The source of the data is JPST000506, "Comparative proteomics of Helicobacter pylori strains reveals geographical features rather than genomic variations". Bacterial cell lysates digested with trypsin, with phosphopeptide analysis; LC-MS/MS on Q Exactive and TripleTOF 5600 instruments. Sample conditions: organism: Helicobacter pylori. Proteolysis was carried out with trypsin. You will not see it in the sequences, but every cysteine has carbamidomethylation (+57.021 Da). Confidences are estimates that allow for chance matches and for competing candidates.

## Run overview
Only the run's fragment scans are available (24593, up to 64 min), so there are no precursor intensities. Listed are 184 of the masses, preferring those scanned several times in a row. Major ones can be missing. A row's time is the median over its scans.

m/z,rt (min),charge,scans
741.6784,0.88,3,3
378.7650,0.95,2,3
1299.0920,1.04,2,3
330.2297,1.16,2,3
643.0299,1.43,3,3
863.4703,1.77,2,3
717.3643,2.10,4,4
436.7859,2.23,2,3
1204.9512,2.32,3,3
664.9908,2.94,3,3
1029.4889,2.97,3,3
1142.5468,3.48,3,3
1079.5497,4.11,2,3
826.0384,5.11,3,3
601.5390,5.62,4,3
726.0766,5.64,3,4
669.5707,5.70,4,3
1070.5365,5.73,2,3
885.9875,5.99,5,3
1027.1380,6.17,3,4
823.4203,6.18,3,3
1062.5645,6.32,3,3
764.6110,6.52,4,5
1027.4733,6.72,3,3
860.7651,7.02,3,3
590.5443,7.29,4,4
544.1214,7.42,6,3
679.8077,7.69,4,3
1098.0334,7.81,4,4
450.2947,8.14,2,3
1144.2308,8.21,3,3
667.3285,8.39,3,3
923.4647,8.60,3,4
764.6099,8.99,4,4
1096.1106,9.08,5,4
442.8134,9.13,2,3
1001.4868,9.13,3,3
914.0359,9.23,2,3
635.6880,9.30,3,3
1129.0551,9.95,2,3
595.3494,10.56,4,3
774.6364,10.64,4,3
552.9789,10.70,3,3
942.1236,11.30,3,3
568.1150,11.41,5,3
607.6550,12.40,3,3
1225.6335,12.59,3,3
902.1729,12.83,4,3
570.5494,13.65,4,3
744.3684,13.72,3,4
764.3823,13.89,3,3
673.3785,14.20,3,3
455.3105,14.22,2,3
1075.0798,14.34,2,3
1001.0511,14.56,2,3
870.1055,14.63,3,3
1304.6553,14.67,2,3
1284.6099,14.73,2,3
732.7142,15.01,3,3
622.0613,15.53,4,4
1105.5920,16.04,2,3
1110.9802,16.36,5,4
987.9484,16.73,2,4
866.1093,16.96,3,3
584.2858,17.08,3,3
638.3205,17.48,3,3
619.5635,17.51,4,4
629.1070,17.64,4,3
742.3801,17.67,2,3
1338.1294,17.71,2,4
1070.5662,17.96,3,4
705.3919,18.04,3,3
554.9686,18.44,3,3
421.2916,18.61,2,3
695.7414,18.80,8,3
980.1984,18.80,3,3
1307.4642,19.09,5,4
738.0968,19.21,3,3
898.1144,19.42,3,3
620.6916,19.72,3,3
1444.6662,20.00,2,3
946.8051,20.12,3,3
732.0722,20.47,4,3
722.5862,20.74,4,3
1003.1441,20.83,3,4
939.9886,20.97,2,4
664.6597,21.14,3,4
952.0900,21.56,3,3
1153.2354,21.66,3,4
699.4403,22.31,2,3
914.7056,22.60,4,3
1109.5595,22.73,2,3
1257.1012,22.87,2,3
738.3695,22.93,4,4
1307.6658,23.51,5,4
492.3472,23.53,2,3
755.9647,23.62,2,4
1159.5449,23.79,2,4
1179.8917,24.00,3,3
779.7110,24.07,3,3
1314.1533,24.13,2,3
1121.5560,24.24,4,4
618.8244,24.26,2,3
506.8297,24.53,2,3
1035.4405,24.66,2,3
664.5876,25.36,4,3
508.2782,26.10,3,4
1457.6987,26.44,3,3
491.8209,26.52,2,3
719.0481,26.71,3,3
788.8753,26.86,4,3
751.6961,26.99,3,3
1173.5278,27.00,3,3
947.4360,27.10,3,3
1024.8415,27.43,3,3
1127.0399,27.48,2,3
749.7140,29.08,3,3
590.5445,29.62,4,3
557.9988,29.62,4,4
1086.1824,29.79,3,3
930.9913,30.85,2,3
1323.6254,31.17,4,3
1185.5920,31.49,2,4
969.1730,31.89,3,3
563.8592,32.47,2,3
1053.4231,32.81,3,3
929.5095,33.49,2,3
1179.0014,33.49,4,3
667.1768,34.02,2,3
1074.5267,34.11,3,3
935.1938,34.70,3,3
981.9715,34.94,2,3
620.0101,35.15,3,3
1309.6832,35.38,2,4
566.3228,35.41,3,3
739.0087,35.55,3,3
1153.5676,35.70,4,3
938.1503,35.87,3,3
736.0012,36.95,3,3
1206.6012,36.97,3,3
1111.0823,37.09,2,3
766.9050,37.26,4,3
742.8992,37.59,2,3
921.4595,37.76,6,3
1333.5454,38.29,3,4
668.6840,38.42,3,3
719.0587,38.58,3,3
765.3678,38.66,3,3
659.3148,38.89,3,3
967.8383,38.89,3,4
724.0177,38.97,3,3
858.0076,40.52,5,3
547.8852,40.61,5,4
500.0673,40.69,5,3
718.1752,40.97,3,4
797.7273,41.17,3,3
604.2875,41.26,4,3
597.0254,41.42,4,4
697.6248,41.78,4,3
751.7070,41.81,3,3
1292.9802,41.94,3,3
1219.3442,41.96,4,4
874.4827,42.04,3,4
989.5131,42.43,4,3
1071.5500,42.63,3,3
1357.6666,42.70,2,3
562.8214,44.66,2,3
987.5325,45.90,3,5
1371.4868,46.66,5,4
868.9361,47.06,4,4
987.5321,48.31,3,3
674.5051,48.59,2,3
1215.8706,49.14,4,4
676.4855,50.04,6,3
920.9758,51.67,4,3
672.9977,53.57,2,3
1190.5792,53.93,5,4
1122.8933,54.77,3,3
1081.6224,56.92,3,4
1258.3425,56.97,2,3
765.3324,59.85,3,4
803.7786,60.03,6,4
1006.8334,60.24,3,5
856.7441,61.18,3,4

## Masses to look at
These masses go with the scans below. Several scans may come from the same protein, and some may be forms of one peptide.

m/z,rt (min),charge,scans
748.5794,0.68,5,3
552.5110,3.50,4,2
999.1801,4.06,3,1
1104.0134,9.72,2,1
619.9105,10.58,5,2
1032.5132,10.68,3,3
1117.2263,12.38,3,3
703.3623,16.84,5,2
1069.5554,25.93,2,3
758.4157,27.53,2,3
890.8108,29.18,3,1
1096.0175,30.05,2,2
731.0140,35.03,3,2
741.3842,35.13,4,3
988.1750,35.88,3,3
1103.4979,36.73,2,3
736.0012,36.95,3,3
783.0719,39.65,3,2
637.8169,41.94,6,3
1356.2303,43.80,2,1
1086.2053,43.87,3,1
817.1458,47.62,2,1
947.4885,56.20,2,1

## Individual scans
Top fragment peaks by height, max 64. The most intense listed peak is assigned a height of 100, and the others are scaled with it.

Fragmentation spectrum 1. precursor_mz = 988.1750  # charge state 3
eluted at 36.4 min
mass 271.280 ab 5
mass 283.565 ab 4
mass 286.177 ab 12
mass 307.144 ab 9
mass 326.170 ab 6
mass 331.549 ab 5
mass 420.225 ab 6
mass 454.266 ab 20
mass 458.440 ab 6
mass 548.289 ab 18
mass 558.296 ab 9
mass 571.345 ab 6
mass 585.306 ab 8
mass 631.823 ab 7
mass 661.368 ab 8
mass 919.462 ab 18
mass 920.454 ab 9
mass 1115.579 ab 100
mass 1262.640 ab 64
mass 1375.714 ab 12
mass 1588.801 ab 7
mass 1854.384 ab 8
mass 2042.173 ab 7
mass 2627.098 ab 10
Assignments:
307.14 y(2)
420.23 y(3)
548.29 y(5)
661.37 y(6)
919.46 y(8)
1115.58 y(10)
558.30 y(10)++
1262.64 y(11)
631.82 y(11)++
1375.71 y(12)
286.18 b(3)
571.35 b(6)
454.27 b(5)-H2O
326.17 int PVE
Potential peptides:
1) TALVSVMWANNETGLIFPVEEIGAICK, 90%

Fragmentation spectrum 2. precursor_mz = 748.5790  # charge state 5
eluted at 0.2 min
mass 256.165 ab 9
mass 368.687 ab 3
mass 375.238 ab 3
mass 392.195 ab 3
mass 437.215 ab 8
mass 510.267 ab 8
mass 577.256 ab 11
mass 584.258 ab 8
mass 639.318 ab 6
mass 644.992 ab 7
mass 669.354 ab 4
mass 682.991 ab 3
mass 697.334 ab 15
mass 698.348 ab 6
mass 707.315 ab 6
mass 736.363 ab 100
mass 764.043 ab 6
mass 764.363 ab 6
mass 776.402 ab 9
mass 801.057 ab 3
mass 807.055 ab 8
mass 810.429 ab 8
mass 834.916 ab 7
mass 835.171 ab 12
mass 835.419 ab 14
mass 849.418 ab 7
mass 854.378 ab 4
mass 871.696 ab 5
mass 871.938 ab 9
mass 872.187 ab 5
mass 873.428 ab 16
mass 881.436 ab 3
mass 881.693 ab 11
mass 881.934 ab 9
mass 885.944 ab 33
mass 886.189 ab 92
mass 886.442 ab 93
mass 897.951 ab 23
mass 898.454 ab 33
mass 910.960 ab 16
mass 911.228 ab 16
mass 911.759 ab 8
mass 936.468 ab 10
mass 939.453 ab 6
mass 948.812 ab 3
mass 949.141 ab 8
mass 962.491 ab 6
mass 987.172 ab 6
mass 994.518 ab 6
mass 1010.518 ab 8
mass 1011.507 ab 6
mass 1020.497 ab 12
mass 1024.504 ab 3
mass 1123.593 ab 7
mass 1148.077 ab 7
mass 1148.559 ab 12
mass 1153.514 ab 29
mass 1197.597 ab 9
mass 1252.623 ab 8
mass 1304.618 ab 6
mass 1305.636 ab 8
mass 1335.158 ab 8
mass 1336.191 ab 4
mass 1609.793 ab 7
Assignments:
510.27 y(4)
639.32 y(5)
736.36 y(6)
368.69 y(6)++
873.43 y(7)
437.22 y(7)++
1020.50 y(8)
1148.56 y(9)
1304.62 y(11)
849.42 y(14)++
897.95 y(15)++
682.99 y(17)+++
948.81 y(24)+++
256.17 b(3)
392.20 int PFF
898.45 y(15)++ 13C
949.14 y(24)+++ 13C
Potential peptides:
1) VVGFGANHLIEAIELEDHPFFVGVQFHPEFTSR, 90%

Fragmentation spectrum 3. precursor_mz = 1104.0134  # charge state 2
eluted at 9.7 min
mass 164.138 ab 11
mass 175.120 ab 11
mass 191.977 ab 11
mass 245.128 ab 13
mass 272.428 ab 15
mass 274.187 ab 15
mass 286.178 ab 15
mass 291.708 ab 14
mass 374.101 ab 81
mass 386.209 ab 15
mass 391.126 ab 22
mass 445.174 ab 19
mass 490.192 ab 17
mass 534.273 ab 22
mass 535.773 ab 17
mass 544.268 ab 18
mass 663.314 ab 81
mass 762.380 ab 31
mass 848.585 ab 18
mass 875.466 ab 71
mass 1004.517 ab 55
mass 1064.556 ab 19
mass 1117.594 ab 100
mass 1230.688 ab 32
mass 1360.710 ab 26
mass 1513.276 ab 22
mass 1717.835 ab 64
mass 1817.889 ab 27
Assignments:
175.12 y(1)
274.19 y(2)
534.27 y(4)
663.31 y(5)
762.38 y(6)
875.47 y(7)
1004.52 y(8)
1117.59 y(9)
1230.69 y(10)
1717.84 y(14)
391.13 b(3)
490.19 b(4)
386.21 y(3)-NH3
374.10 b(3)-NH3
Potential peptides:
1) QDM[+15.9949]VDDQELLELVEMEVR, 99%

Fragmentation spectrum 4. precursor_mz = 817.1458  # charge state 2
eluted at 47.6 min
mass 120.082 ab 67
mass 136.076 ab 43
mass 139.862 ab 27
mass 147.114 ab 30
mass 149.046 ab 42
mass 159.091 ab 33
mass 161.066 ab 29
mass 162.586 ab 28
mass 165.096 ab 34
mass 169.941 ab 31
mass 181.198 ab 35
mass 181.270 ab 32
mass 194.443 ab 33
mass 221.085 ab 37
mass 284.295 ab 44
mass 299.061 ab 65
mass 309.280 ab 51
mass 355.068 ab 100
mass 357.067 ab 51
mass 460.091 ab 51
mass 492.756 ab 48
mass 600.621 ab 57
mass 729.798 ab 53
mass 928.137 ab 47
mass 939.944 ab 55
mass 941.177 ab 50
Assignments: no ion series assigned
Potential peptides: unassigned

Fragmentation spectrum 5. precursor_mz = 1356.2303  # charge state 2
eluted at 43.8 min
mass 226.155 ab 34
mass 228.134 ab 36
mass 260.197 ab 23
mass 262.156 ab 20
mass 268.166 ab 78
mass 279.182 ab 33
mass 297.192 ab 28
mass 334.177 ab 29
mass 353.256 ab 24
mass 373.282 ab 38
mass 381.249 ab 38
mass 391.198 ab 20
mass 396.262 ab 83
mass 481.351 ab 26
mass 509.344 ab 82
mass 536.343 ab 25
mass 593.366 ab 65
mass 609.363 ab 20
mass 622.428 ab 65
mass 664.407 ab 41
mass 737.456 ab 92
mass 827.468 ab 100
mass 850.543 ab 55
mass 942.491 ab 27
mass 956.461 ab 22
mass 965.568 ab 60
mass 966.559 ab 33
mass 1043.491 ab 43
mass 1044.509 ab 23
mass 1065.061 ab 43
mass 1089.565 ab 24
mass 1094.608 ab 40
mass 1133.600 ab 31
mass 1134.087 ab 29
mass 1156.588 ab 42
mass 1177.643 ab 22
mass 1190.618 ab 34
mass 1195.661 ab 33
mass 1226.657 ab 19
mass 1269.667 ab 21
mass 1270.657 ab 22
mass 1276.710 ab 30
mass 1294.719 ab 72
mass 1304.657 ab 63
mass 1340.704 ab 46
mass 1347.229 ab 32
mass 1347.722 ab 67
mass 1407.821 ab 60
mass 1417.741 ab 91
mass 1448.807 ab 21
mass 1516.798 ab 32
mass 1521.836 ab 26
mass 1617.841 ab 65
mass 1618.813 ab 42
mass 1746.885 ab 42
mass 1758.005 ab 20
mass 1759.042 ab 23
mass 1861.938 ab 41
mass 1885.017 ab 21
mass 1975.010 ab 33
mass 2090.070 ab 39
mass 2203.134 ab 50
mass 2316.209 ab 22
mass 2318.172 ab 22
Assignments:
260.20 y(2)
373.28 y(3)
536.34 y(4)
593.37 y(5)
664.41 y(6)
827.47 y(7)
942.49 y(8)
1089.57 y(9)
1190.62 y(10)
1304.66 y(11)
1417.74 y(12)
1516.80 y(13)
1617.84 y(14)
1746.89 y(15)
1861.94 y(16)
1975.01 y(17)
2090.07 y(18)
2203.13 y(19)
2316.21 y(20)
226.16 b(2)
297.19 b(3)
396.26 b(4)
509.34 b(5)
622.43 b(6)
737.46 b(7)
850.54 b(8)
965.57 b(9)
1094.61 b(10)
1195.66 b(11)
1294.72 b(12)
1407.82 b(13)
1521.84 b(14)
1885.02 b(17)
1226.66 b(22)++
279.18 b(3)-H2O
1177.64 b(11)-H2O
1276.71 b(12)-H2O
481.35 a(5)
1347.23 precursor-H2O++
1347.72 precursor-NH3++
228.13 int LN
268.17 int PAV
334.18 int GYL
381.25 int PAVI
609.36 int PAVILD
Potential peptides:
1) KPAVILDLDETVLNTFDYAGYLIK, 99%

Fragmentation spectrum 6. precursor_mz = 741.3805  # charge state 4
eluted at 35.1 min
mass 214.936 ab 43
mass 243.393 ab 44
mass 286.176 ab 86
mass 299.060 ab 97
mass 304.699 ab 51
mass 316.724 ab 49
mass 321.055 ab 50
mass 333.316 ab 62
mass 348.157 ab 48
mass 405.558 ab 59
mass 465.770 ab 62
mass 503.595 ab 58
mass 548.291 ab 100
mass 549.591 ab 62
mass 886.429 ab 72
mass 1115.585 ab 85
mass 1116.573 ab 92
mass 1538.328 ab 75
The same neutral mass as scan 1, in a different charge state. Recurring here: scan 1's b(3), y(5) and y(10).
Assignments:
548.29 y(5)
1115.59 y(10)
286.18 b(3)
Potential peptides:
1) TALVSVMWANNETGLIFPVEEIGAICK, 60%

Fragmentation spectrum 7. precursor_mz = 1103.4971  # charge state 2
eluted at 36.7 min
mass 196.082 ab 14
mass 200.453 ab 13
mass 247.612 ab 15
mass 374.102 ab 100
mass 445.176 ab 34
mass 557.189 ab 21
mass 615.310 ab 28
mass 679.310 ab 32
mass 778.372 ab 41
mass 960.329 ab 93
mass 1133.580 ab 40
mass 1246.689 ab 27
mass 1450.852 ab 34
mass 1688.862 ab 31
Assignments:
679.31 y(5)
778.37 y(6)
1133.58 y(9)
1246.69 y(10)
374.10 b(3)
960.33 b(8)
615.31 y(5)-CH4SO
Potential peptides:
1) [-17.0265]-QDM[+15.9949]VDDQELLELVEM[+15.9949]EVR, 90%

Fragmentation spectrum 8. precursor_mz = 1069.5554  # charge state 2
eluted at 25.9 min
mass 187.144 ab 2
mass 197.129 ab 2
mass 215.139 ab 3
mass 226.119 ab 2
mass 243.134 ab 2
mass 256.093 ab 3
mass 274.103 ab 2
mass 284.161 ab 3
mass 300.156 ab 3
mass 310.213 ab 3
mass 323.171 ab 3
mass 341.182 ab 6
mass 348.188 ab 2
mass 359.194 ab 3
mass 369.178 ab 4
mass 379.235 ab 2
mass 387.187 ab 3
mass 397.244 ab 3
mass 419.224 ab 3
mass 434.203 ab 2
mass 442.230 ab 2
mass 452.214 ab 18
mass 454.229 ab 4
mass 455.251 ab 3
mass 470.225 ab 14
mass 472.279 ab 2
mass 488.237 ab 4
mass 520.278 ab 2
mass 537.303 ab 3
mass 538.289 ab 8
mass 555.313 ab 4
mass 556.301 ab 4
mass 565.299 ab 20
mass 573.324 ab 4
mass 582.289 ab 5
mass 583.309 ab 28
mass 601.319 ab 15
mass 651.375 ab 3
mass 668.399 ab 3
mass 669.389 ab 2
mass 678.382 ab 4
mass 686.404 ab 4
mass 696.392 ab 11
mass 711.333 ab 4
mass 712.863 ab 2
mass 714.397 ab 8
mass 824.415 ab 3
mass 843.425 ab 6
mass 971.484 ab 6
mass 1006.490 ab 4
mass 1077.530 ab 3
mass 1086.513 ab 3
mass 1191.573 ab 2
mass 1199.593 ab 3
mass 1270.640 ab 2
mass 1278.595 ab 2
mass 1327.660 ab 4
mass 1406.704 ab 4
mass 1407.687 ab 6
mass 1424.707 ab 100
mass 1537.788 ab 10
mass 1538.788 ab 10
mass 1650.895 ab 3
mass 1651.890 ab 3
Assignments:
348.19 y(3)
419.22 y(4)
582.29 y(5)
711.33 y(6)
824.42 y(7)
971.48 y(8)
1086.51 y(9)
1199.59 y(10)
1270.64 y(11)
1327.66 y(12)
1424.71 y(13)
712.86 y(13)++
1537.79 y(14)
1650.90 y(15)
274.10 b(3)
387.19 b(4)
488.24 b(5)
601.32 b(6)
714.40 b(7)
1406.70 y(13)-H2O
1407.69 y(13)-NH3
256.09 b(3)-H2O
369.18 b(4)-H2O
470.23 b(5)-H2O
583.31 b(6)-H2O
696.39 b(7)-H2O
359.19 a(4)
573.32 a(6)
686.40 a(7)
187.14 int LT-CO
197.13 int LT-H2O
215.14 int LT
226.12 int PGA
243.13 int LE
300.16 int ALD
454.23 int PGALD
1538.79 y(14) 13C
1651.89 y(15) 13C
Potential peptides:
1) EGSLTLIPGALDFLEYANSK, 99%

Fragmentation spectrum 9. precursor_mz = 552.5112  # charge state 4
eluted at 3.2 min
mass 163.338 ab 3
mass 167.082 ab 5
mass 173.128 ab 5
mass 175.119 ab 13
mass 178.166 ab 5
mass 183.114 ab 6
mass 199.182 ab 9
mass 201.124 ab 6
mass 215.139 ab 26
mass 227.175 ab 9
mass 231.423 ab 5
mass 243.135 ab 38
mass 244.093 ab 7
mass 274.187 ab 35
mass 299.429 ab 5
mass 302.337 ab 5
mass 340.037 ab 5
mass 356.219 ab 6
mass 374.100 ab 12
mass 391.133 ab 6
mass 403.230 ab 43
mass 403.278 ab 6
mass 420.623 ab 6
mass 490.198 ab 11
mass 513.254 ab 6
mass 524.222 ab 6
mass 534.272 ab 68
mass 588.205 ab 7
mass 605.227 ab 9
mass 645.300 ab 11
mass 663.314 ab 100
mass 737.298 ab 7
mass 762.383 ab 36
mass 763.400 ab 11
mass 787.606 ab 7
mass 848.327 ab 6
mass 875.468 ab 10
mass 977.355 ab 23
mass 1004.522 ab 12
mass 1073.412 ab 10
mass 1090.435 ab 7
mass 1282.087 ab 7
Same neutral mass as scan 3, in a different charge state, but 6 min earlier. The peaks in common include that scan's b(3), b(4), y(1), y(2), y(4), y(5), y(6) and y(7).
Assignments:
175.12 y(1)
274.19 y(2)
403.23 y(3)
534.27 y(4)
663.31 y(5)
762.38 y(6)
875.47 y(7)
244.09 b(2)
391.13 b(3)
490.20 b(4)
605.23 b(5)
977.36 b(8)
1090.44 b(9)
645.30 y(5)-H2O
374.10 b(3)-NH3
1073.41 b(9)-NH3
199.18 int LL-CO
215.14 int EL-CO
227.18 int LL
243.14 int EL
356.22 int ELL
Potential peptides:
1) QDM[+15.9949]VDDQELLELVEMEVR, 99%

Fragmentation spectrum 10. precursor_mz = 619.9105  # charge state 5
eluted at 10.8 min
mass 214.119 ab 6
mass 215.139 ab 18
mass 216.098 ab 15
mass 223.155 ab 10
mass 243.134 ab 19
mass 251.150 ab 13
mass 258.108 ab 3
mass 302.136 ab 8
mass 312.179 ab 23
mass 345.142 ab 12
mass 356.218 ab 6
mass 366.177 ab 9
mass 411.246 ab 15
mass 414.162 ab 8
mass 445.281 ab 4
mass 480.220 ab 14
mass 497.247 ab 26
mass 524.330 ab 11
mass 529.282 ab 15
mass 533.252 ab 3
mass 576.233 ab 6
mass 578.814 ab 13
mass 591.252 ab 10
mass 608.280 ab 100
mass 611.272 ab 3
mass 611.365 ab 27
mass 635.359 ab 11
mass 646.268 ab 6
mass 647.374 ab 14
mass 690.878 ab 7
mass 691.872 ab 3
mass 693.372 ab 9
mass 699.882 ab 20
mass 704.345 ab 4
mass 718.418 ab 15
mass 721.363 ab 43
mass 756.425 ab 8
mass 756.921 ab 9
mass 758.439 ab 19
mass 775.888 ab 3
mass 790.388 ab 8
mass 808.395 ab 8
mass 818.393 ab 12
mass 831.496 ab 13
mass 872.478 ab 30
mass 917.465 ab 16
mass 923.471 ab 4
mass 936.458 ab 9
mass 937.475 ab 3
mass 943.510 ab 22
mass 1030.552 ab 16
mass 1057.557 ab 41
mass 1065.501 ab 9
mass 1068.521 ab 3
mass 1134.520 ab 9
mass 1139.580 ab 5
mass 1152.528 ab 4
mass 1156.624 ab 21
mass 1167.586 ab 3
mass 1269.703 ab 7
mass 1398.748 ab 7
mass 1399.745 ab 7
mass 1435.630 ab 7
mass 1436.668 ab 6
Assignments:
312.18 y(2)
411.25 y(3)
524.33 y(4)
611.37 y(5)
758.44 y(6)
872.48 y(7)
943.51 y(8)
1057.56 y(9)
529.28 y(9)++
1156.62 y(10)
578.81 y(10)++
1269.70 y(11)
635.36 y(11)++
1398.75 y(12)
699.88 y(12)++
756.43 y(13)++
251.15 b(2)
366.18 b(3)
480.22 b(4)
608.28 b(5)
721.36 b(6)
808.40 b(7)
936.46 b(8)
1065.50 b(9)
533.25 b(9)++
1152.53 b(10)
1139.58 y(10)-NH3
690.88 y(12)-H2O++
591.25 b(5)-NH3
704.35 b(6)-NH3
790.39 b(7)-H2O
1134.52 b(10)-H2O
1435.63 b(13)-H2O
223.16 a(2)
693.37 a(6)
214.12 int VN
215.14 int IE-CO
216.10 int SQ
243.13 int IE
258.11 int QE
302.14 int SVD
345.14 int SQE
356.22 int IEI
756.92 y(13)++ 13C
1399.75 y(12) 13C
Potential peptides:
1) HIDNQISQESVDSMIEIVNANFSLVHR, 99%

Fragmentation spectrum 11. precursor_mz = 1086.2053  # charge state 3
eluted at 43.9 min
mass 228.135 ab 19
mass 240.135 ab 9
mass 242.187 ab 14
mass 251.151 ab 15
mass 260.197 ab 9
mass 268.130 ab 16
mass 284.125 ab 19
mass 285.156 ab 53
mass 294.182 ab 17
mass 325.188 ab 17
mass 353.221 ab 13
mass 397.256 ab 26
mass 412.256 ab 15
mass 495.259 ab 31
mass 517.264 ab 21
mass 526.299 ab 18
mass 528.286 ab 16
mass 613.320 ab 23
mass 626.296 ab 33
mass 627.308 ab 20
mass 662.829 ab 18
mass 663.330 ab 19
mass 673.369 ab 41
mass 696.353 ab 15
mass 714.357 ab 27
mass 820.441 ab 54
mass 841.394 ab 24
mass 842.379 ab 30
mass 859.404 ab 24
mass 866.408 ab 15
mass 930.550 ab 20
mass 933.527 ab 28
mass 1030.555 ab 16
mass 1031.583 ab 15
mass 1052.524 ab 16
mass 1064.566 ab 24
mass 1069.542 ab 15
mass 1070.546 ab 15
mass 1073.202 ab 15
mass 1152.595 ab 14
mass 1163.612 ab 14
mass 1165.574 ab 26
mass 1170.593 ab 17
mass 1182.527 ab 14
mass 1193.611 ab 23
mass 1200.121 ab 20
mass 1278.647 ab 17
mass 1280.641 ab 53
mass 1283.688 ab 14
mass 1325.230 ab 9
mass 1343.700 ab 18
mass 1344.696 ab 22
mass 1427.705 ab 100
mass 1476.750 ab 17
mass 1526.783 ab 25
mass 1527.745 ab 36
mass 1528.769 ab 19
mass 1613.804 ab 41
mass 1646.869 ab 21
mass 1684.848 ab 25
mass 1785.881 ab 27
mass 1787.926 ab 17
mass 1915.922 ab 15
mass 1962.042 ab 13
Assignments:
260.20 y(2)
397.26 y(3)
526.30 y(4)
673.37 y(5)
820.44 y(6)
933.53 y(7)
1064.57 y(8)
1193.61 y(9)
1280.64 y(10)
1427.71 y(11)
714.36 y(11)++
1526.78 y(12)
1613.80 y(13)
1684.85 y(14)
1785.88 y(15)
285.16 b(3)
859.40 b(8)
1069.54 b(10)
1170.59 b(11)
242.19 y(2)-H2O
1527.75 y(27)-NH3++
268.13 b(3)-NH3
495.26 b(5)-NH3
626.30 b(6)-NH3
841.39 b(8)-H2O
842.38 b(8)-NH3
1052.52 b(10)-NH3
228.14 int LN
251.15 int HL
613.32 int PLTTAE
1070.55 b(10) 13C
Potential peptides:
1) QGVLNMDTPLTTAETASVFSEMLFFEHLK, 99%

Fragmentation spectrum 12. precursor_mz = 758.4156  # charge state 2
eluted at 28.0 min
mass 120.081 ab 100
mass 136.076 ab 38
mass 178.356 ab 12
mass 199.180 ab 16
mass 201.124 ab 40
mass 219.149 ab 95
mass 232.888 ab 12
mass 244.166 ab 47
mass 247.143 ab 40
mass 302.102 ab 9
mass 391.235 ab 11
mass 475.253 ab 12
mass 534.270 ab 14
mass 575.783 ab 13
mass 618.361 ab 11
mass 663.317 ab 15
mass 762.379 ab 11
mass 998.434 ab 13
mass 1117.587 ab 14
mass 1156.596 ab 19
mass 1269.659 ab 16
Assignments:
244.17 y(2)
391.24 y(3)
1156.60 y(9)
247.14 b(2)
475.25 b(4)
219.15 a(2)
120.08 imm(F)
136.08 imm(Y)
Potential peptides:
1) VFLDLFVQYFPK, 90%

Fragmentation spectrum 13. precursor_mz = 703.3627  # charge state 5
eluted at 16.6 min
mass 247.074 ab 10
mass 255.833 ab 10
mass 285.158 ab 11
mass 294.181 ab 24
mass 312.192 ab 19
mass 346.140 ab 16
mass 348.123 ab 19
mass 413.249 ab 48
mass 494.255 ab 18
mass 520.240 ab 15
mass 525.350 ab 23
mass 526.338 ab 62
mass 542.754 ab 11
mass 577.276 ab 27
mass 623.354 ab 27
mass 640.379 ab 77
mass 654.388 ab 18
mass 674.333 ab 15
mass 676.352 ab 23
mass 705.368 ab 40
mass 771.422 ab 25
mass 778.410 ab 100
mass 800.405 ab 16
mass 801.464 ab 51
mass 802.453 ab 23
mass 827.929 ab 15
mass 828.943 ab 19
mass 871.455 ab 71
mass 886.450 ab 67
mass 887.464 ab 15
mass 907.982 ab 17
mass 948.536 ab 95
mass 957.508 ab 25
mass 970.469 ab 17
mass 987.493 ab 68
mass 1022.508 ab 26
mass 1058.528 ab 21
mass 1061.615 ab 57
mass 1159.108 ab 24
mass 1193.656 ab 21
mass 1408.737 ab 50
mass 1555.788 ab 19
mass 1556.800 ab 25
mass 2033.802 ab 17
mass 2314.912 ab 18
Assignments:
525.35 y(4)
654.39 y(5)
801.46 y(6)
948.54 y(7)
1061.62 y(8)
1408.74 y(11)
1555.79 y(12)
778.41 y(12)++
827.93 y(13)++
871.46 y(14)++
957.51 y(16)++
705.37 y(18)+++
413.25 b(4)
526.34 b(5)
640.38 b(6)
771.42 b(7)
886.45 b(8)
987.49 b(9)
494.26 b(9)++
800.41 b(15)++
623.35 b(6)-NH3
970.47 b(9)-NH3
247.07 int MD
285.16 int QGV
294.18 int TPL-H2O
312.19 int TPL
348.12 int MDT
1556.80 y(12) 13C
Potential peptides:
1) KQGVLNMDTPLTTAETASVFSEMLFFEHLKK, 99%

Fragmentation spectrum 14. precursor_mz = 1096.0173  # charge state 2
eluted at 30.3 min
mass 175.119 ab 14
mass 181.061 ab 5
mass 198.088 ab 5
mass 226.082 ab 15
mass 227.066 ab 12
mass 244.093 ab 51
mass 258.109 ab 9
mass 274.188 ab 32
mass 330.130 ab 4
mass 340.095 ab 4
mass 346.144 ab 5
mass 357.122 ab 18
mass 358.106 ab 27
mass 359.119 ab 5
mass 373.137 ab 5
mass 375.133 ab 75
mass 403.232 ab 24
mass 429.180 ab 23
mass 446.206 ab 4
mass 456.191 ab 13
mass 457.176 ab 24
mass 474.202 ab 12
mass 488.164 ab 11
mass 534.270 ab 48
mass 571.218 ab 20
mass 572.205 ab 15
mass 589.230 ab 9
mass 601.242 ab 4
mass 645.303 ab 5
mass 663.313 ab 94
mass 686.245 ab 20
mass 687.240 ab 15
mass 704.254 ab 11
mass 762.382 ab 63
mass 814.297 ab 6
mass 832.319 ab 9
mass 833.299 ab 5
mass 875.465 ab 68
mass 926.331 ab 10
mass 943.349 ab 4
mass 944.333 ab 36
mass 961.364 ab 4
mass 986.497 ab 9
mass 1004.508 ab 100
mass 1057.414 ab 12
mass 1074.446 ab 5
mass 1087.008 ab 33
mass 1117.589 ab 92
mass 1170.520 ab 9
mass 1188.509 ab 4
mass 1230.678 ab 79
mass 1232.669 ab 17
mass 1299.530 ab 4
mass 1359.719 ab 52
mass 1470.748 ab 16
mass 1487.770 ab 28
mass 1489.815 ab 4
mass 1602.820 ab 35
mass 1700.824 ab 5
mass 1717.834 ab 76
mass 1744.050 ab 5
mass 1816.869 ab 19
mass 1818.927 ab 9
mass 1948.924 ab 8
Against scan 3, the neutral mass is about 15.99 Da lighter. Shared peaks include that scan's y(4), y(5), y(6), y(7), y(8), y(9), y(10) and y(14). Moved by the same mass: that scan's b(3) to 375.13, b(4) to 474.20.
Assignments:
175.12 y(1)
274.19 y(2)
403.23 y(3)
534.27 y(4)
663.31 y(5)
762.38 y(6)
875.47 y(7)
1004.51 y(8)
1117.59 y(9)
1230.68 y(10)
1359.72 y(11)
1487.77 y(12)
1717.83 y(14)
244.09 b(2)
375.13 b(3)
474.20 b(4)
589.23 b(5)
704.25 b(6)
832.32 b(7)
961.36 b(8)
1074.45 b(9)
645.30 y(5)-H2O
986.50 y(8)-H2O
1470.75 y(12)-NH3
226.08 b(2)-H2O
227.07 b(2)-NH3
357.12 b(3)-H2O
358.11 b(3)-NH3
456.19 b(4)-H2O
457.18 b(4)-NH3
571.22 b(5)-H2O
572.21 b(5)-NH3
686.25 b(6)-H2O
814.30 b(7)-H2O
943.35 b(8)-H2O
944.33 b(8)-NH3
1057.41 b(9)-NH3
1299.53 b(11)-NH3
446.21 a(4)
1087.01 precursor-H2O++
258.11 int QE
330.13 int VDD
346.14 int DMV
359.12 int DDQ
373.14 int DQE
488.16 int DDQE
Potential peptides:
1) QDMVDDQELLELVEMEVR, 99%

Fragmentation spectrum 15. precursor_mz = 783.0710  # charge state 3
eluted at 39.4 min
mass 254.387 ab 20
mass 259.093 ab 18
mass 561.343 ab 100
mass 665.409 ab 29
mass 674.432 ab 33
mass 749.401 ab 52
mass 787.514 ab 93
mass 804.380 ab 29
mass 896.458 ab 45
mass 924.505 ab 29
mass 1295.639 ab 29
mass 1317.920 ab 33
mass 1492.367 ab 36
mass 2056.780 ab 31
Assignments:
561.34 y(5)
674.43 y(6)
787.51 y(7)
749.40 y(14)-NH3++
924.51 y(17)-H2O++
259.09 int EE
Potential peptides:
1) SSFCITHEVGAEEILLGMLLK, 60%

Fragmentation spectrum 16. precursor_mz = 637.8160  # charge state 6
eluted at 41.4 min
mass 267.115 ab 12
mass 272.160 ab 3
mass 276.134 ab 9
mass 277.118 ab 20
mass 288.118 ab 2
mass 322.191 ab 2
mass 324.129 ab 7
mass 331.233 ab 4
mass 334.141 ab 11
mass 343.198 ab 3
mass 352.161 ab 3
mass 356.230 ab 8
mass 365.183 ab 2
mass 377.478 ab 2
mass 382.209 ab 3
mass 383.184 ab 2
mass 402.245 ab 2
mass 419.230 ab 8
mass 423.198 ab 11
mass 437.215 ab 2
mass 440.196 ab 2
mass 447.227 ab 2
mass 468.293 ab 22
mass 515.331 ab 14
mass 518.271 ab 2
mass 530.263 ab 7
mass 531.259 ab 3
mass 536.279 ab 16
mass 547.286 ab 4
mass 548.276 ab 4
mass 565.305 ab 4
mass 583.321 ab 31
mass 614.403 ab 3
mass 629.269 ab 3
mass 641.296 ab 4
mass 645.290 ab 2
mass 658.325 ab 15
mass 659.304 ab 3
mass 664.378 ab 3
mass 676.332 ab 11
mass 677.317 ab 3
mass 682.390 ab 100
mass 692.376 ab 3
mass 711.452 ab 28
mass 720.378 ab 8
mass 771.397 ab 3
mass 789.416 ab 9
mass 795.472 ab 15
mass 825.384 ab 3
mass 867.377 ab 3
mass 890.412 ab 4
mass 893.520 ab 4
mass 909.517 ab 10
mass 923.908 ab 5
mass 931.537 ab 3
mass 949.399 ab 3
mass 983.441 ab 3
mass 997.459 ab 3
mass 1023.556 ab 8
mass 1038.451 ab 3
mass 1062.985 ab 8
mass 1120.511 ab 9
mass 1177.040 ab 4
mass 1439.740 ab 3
Assignments: no ion series assigned
Potential peptides: unidentified

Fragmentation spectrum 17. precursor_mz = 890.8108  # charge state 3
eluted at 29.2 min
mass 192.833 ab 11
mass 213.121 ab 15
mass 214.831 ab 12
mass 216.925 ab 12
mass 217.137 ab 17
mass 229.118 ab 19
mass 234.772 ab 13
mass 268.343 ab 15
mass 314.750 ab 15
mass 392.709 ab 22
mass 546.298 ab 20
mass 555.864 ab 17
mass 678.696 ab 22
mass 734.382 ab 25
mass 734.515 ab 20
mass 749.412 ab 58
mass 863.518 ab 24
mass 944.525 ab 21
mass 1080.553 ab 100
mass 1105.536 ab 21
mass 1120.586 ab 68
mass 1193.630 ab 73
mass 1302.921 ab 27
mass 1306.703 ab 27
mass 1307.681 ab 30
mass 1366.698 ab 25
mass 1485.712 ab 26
Assignments:
749.41 y(6)
1080.55 b(10)
1193.63 b(11)
1306.70 b(12)
217.14 a(2)
Potential peptides:
1) MLVISHDNLGLINDCLLNDFLLK, 60%

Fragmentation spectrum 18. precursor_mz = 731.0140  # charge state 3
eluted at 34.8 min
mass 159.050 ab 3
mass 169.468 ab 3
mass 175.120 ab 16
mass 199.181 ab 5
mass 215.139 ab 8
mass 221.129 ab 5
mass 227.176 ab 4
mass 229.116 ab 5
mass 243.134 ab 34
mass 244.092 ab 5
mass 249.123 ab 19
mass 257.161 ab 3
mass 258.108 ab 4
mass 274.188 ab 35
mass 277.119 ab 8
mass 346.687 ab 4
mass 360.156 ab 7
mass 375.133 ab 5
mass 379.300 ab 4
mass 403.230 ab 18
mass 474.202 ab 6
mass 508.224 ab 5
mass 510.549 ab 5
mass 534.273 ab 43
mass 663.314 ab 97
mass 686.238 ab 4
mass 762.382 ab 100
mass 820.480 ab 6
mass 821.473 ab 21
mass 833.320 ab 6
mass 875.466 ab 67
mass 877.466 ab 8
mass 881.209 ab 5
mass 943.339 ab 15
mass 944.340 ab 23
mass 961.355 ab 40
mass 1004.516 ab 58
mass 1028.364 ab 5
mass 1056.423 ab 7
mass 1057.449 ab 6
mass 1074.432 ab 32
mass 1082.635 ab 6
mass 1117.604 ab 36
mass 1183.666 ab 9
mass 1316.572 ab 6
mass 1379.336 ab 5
The same neutral mass as scan 14, at another charge, but 4 min later. The peaks in common include scan 14's y(2), y(3), y(4), y(5), y(6), y(7), y(8) and y(9).
Assignments:
175.12 y(1)
274.19 y(2)
403.23 y(3)
534.27 y(4)
663.31 y(5)
762.38 y(6)
875.47 y(7)
1004.52 y(8)
1117.60 y(9)
244.09 b(2)
375.13 b(3)
474.20 b(4)
961.36 b(8)
1074.43 b(9)
1316.57 b(11)
257.16 y(2)-NH3
686.24 b(6)-H2O
943.34 b(8)-H2O
944.34 b(8)-NH3
1056.42 b(9)-H2O
199.18 int LL-CO
215.14 int EL-CO
227.18 int LL
229.12 int VE
243.13 int EL
258.11 int QE
360.16 int VEM
Potential peptides:
1) QDMVDDQELLELVEMEVR, 99%

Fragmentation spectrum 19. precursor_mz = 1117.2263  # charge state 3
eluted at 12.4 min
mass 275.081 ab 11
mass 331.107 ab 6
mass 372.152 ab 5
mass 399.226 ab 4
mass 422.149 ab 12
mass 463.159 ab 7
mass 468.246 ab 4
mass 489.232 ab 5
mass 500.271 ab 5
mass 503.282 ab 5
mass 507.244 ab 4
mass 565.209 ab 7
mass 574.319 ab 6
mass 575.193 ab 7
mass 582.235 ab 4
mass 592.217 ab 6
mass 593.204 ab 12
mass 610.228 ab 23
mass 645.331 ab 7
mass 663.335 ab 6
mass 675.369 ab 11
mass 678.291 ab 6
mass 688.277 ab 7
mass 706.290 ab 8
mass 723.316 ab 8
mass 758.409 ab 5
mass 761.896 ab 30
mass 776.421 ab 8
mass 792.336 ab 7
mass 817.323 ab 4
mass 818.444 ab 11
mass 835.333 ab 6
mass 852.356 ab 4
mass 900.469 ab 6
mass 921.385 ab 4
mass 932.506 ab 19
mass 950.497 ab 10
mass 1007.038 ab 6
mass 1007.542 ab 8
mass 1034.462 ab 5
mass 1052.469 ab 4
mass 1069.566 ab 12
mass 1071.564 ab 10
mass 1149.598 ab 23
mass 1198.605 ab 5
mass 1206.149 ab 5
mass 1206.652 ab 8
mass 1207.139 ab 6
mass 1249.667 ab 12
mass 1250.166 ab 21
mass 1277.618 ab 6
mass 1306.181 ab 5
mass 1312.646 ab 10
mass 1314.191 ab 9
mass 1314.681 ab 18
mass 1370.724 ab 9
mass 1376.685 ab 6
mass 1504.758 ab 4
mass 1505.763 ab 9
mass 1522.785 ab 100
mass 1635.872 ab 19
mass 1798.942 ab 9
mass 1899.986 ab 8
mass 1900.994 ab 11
Assignments:
503.28 y(4)
574.32 y(5)
675.37 y(6)
932.51 y(9)
1069.57 y(10)
1198.61 y(11)
1312.65 y(12)
1522.79 y(14)
761.90 y(14)++
1635.87 y(15)
818.44 y(15)++
1798.94 y(16)
1899.99 y(17)
950.50 y(17)++
1071.56 y(19)++
1149.60 y(21)++
1206.15 y(22)++
1249.67 y(23)++
1314.19 y(24)++
1370.72 y(25)++
463.16 b(4)
610.23 b(5)
723.32 b(6)
852.36 b(7)
1052.47 b(9)
1504.76 y(14)-H2O
1505.76 y(14)-NH3
331.11 b(3)-H2O
592.22 b(5)-H2O
593.20 b(5)-NH3
706.29 b(6)-NH3
835.33 b(7)-NH3
921.39 b(8)-H2O
1034.46 b(9)-H2O
582.24 a(5)
275.08 int CN
399.23 int GVE[+14.0157]V
422.15 int CNF
507.24 int E[+14.0157]VTY
1206.65 y(22)++ 13C
1250.17 y(23)++ 13C
1900.99 y(17) 13C
Potential peptides:
1) STCNFLESLGVE[+14.0157]VTYLPINEHGSITAEQVK, 75%

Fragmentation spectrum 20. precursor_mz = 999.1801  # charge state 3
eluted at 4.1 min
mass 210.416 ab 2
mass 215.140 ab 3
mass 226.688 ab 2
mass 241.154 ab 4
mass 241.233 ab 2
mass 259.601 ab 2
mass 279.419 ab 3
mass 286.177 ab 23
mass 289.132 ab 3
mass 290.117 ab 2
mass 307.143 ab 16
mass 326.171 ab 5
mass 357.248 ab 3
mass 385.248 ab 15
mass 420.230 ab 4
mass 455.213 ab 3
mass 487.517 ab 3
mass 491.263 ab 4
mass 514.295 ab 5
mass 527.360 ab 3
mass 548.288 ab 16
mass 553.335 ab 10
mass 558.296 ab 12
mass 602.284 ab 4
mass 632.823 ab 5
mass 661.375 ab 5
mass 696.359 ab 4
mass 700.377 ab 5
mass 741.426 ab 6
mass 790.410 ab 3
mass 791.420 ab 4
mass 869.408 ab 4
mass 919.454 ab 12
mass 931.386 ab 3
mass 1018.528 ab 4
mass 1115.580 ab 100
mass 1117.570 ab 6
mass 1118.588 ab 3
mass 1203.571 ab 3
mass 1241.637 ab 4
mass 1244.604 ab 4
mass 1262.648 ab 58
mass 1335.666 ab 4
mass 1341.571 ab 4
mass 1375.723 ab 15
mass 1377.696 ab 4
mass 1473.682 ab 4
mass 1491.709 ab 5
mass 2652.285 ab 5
Assignments:
307.14 y(2)
420.23 y(3)
491.26 y(4)
548.29 y(5)
661.38 y(6)
790.41 y(7)
919.45 y(8)
286.18 b(3)
385.25 b(4)
1203.57 b(11)
289.13 y(2)-H2O
290.12 y(2)-NH3
553.34 b(6)-H2O
700.38 b(7)-H2O
1473.68 b(14)-NH3
357.25 a(4)
791.42 y(7) 13C
Potential peptides:
1) TALVSVM[+15.9949]WANNETGLIFPIEEIGAICK at M+3, 85%

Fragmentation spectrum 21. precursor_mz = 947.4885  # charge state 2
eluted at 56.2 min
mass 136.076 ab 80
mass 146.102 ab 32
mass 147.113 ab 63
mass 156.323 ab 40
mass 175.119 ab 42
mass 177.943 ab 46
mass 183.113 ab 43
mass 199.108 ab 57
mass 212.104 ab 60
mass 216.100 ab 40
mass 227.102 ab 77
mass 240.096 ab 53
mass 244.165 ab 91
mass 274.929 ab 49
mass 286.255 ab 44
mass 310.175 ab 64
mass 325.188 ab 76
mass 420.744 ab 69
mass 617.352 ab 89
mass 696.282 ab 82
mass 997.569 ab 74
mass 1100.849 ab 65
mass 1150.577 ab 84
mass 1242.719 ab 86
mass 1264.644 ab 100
Assignments: no ion series assigned
Potential peptides: unknown

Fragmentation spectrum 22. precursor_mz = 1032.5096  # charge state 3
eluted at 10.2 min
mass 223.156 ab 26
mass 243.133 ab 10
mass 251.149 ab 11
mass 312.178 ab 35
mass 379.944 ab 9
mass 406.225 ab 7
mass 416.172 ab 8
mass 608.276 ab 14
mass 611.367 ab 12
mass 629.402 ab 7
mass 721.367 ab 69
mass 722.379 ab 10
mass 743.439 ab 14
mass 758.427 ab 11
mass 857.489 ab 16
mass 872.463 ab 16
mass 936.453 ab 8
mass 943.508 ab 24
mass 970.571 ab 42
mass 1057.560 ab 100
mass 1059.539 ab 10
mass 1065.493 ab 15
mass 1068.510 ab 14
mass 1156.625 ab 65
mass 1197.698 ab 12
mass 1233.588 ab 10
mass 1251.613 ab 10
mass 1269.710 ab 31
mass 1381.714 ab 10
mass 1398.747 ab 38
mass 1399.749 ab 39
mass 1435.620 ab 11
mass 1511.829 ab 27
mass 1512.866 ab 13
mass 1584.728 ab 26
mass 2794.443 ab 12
Same neutral mass as scan 10, at another charge. Shared peaks include that scan's y(5), y(6), y(7), y(8), y(9), y(10), y(11) and y(12).
Assignments:
312.18 y(2)
611.37 y(5)
758.43 y(6)
872.46 y(7)
943.51 y(8)
1057.56 y(9)
1156.63 y(10)
1269.71 y(11)
1398.75 y(12)
1511.83 y(13)
251.15 b(2)
608.28 b(5)
721.37 b(6)
936.45 b(8)
1065.49 b(9)
1251.61 b(11)
1381.71 y(12)-NH3
1233.59 b(11)-H2O
1435.62 b(13)-H2O
1068.51 b(19)-NH3++
223.16 a(2)
243.13 int IE
1399.75 y(12) 13C
Potential peptides:
1) HIDNQISQESVDSMIEIVNANFSLVHR, 99%

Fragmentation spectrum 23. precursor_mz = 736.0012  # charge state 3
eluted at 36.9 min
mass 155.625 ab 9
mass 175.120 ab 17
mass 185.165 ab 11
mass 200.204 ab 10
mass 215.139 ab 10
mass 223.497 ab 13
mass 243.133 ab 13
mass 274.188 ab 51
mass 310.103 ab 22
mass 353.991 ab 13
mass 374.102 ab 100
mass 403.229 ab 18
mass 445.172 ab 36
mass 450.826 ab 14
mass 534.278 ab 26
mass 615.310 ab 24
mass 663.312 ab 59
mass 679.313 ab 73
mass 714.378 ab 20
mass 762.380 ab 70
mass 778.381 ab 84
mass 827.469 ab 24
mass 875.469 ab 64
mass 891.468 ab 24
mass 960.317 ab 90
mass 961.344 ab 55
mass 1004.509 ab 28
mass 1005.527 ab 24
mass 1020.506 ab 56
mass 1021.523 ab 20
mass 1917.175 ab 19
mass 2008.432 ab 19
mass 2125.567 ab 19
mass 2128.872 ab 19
The same neutral mass as scan 7, at another charge and at about the same time. Shared peaks include that scan's b(3), b(8), y(5) and y(6).
Assignments:
175.12 y(1)
274.19 y(2)
403.23 y(3)
679.31 y(5)
778.38 y(6)
891.47 y(7)
1020.51 y(8)
374.10 b(3)
960.32 b(8)
615.31 y(5)-CH4SO
714.38 y(6)-CH4SO
827.47 y(7)-CH4SO
310.10 b(3)-CH4SO
215.14 int EL-CO
243.13 int EL
Potential peptides:
1) [-17.0265]-QDM[+15.9949]VDDQELLELVEM[+15.9949]EVR, 99%

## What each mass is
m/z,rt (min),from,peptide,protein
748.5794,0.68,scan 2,VVGFGANHLIEAIELEDHPFFVGVQFHPEFTSR,pyrG
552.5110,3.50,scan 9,QDM[+15.9949]VDDQELLELVEMEVR,tuf
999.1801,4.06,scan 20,TALVSVM[+15.9949]WANNETGLIFPIEEIGAICK at M+3,iscS
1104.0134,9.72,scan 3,QDM[+15.9949]VDDQELLELVEMEVR,tuf
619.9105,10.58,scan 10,HIDNQISQESVDSMIEIVNANFSLVHR,pepF1
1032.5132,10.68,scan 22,HIDNQISQESVDSMIEIVNANFSLVHR,pepF1
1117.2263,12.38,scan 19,STCNFLESLGVE[+14.0157]VTYLPINEHGSITAEQVK (uncertain),"iscS, if the peptide is right"
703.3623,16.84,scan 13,KQGVLNMDTPLTTAETASVFSEMLFFEHLKK,pepF1
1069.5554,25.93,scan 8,EGSLTLIPGALDFLEYANSK,"5'-nucleotidase, lipoprotein e(P4) family (A0ABD7CDB6)"
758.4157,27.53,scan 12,VFLDLFVQYFPK,Protein hydE (A0A7K1P1W0)
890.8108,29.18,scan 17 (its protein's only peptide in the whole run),MLVISHDNLGLINDCLLNDFLLK (uncertain),"bioD, if the peptide is right (rests on one peptide)"
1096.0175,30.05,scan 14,QDMVDDQELLELVEMEVR,tuf
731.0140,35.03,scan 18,QDMVDDQELLELVEMEVR,tuf
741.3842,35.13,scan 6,TALVSVMWANNETGLIFPVEEIGAICK (uncertain),"a variant or close relative of iscS, if the peptide is right"
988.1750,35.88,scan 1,TALVSVMWANNETGLIFPVEEIGAICK,a variant or close relative of iscS
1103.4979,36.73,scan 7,[-17.0265]-QDM[+15.9949]VDDQELLELVEM[+15.9949]EVR,tuf
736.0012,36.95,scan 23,[-17.0265]-QDM[+15.9949]VDDQELLELVEM[+15.9949]EVR,tuf
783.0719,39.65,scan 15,SSFCITHEVGAEEILLGMLLK (uncertain),"NADH-quinone oxidoreductase subunit G (A0A7K1P0K7), if the peptide is right"
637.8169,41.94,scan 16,unlabelled,-
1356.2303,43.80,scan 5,KPAVILDLDETVLNTFDYAGYLIK,"5'-nucleotidase, lipoprotein e(P4) family (A0ABD7CDB6)"
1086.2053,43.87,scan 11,QGVLNMDTPLTTAETASVFSEMLFFEHLK,pepF1
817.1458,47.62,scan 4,unlabelled,-
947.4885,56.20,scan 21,unlabelled,-

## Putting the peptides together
- Scans 1 and 20: 2 peptides of Cysteine desulfurase IscS (iscS, O25008) or of its close relatives. Scans 6 and 19 may belong here too.
- Scans 5 and 8: 2 peptides of 5'-nucleotidase, lipoprotein e(P4) family (HGK51_06145, A0ABD7CDB6). These scans cover residues 67-90 and 106-125 of its 245 residues.
- Scans 10, 11, 13 and 22: 3 peptides of Oligoendopeptidase F, plasmid (pepF1, A0AAD1DBB7). These scans cover residues 239-265 and 381-411 of its 578 residues.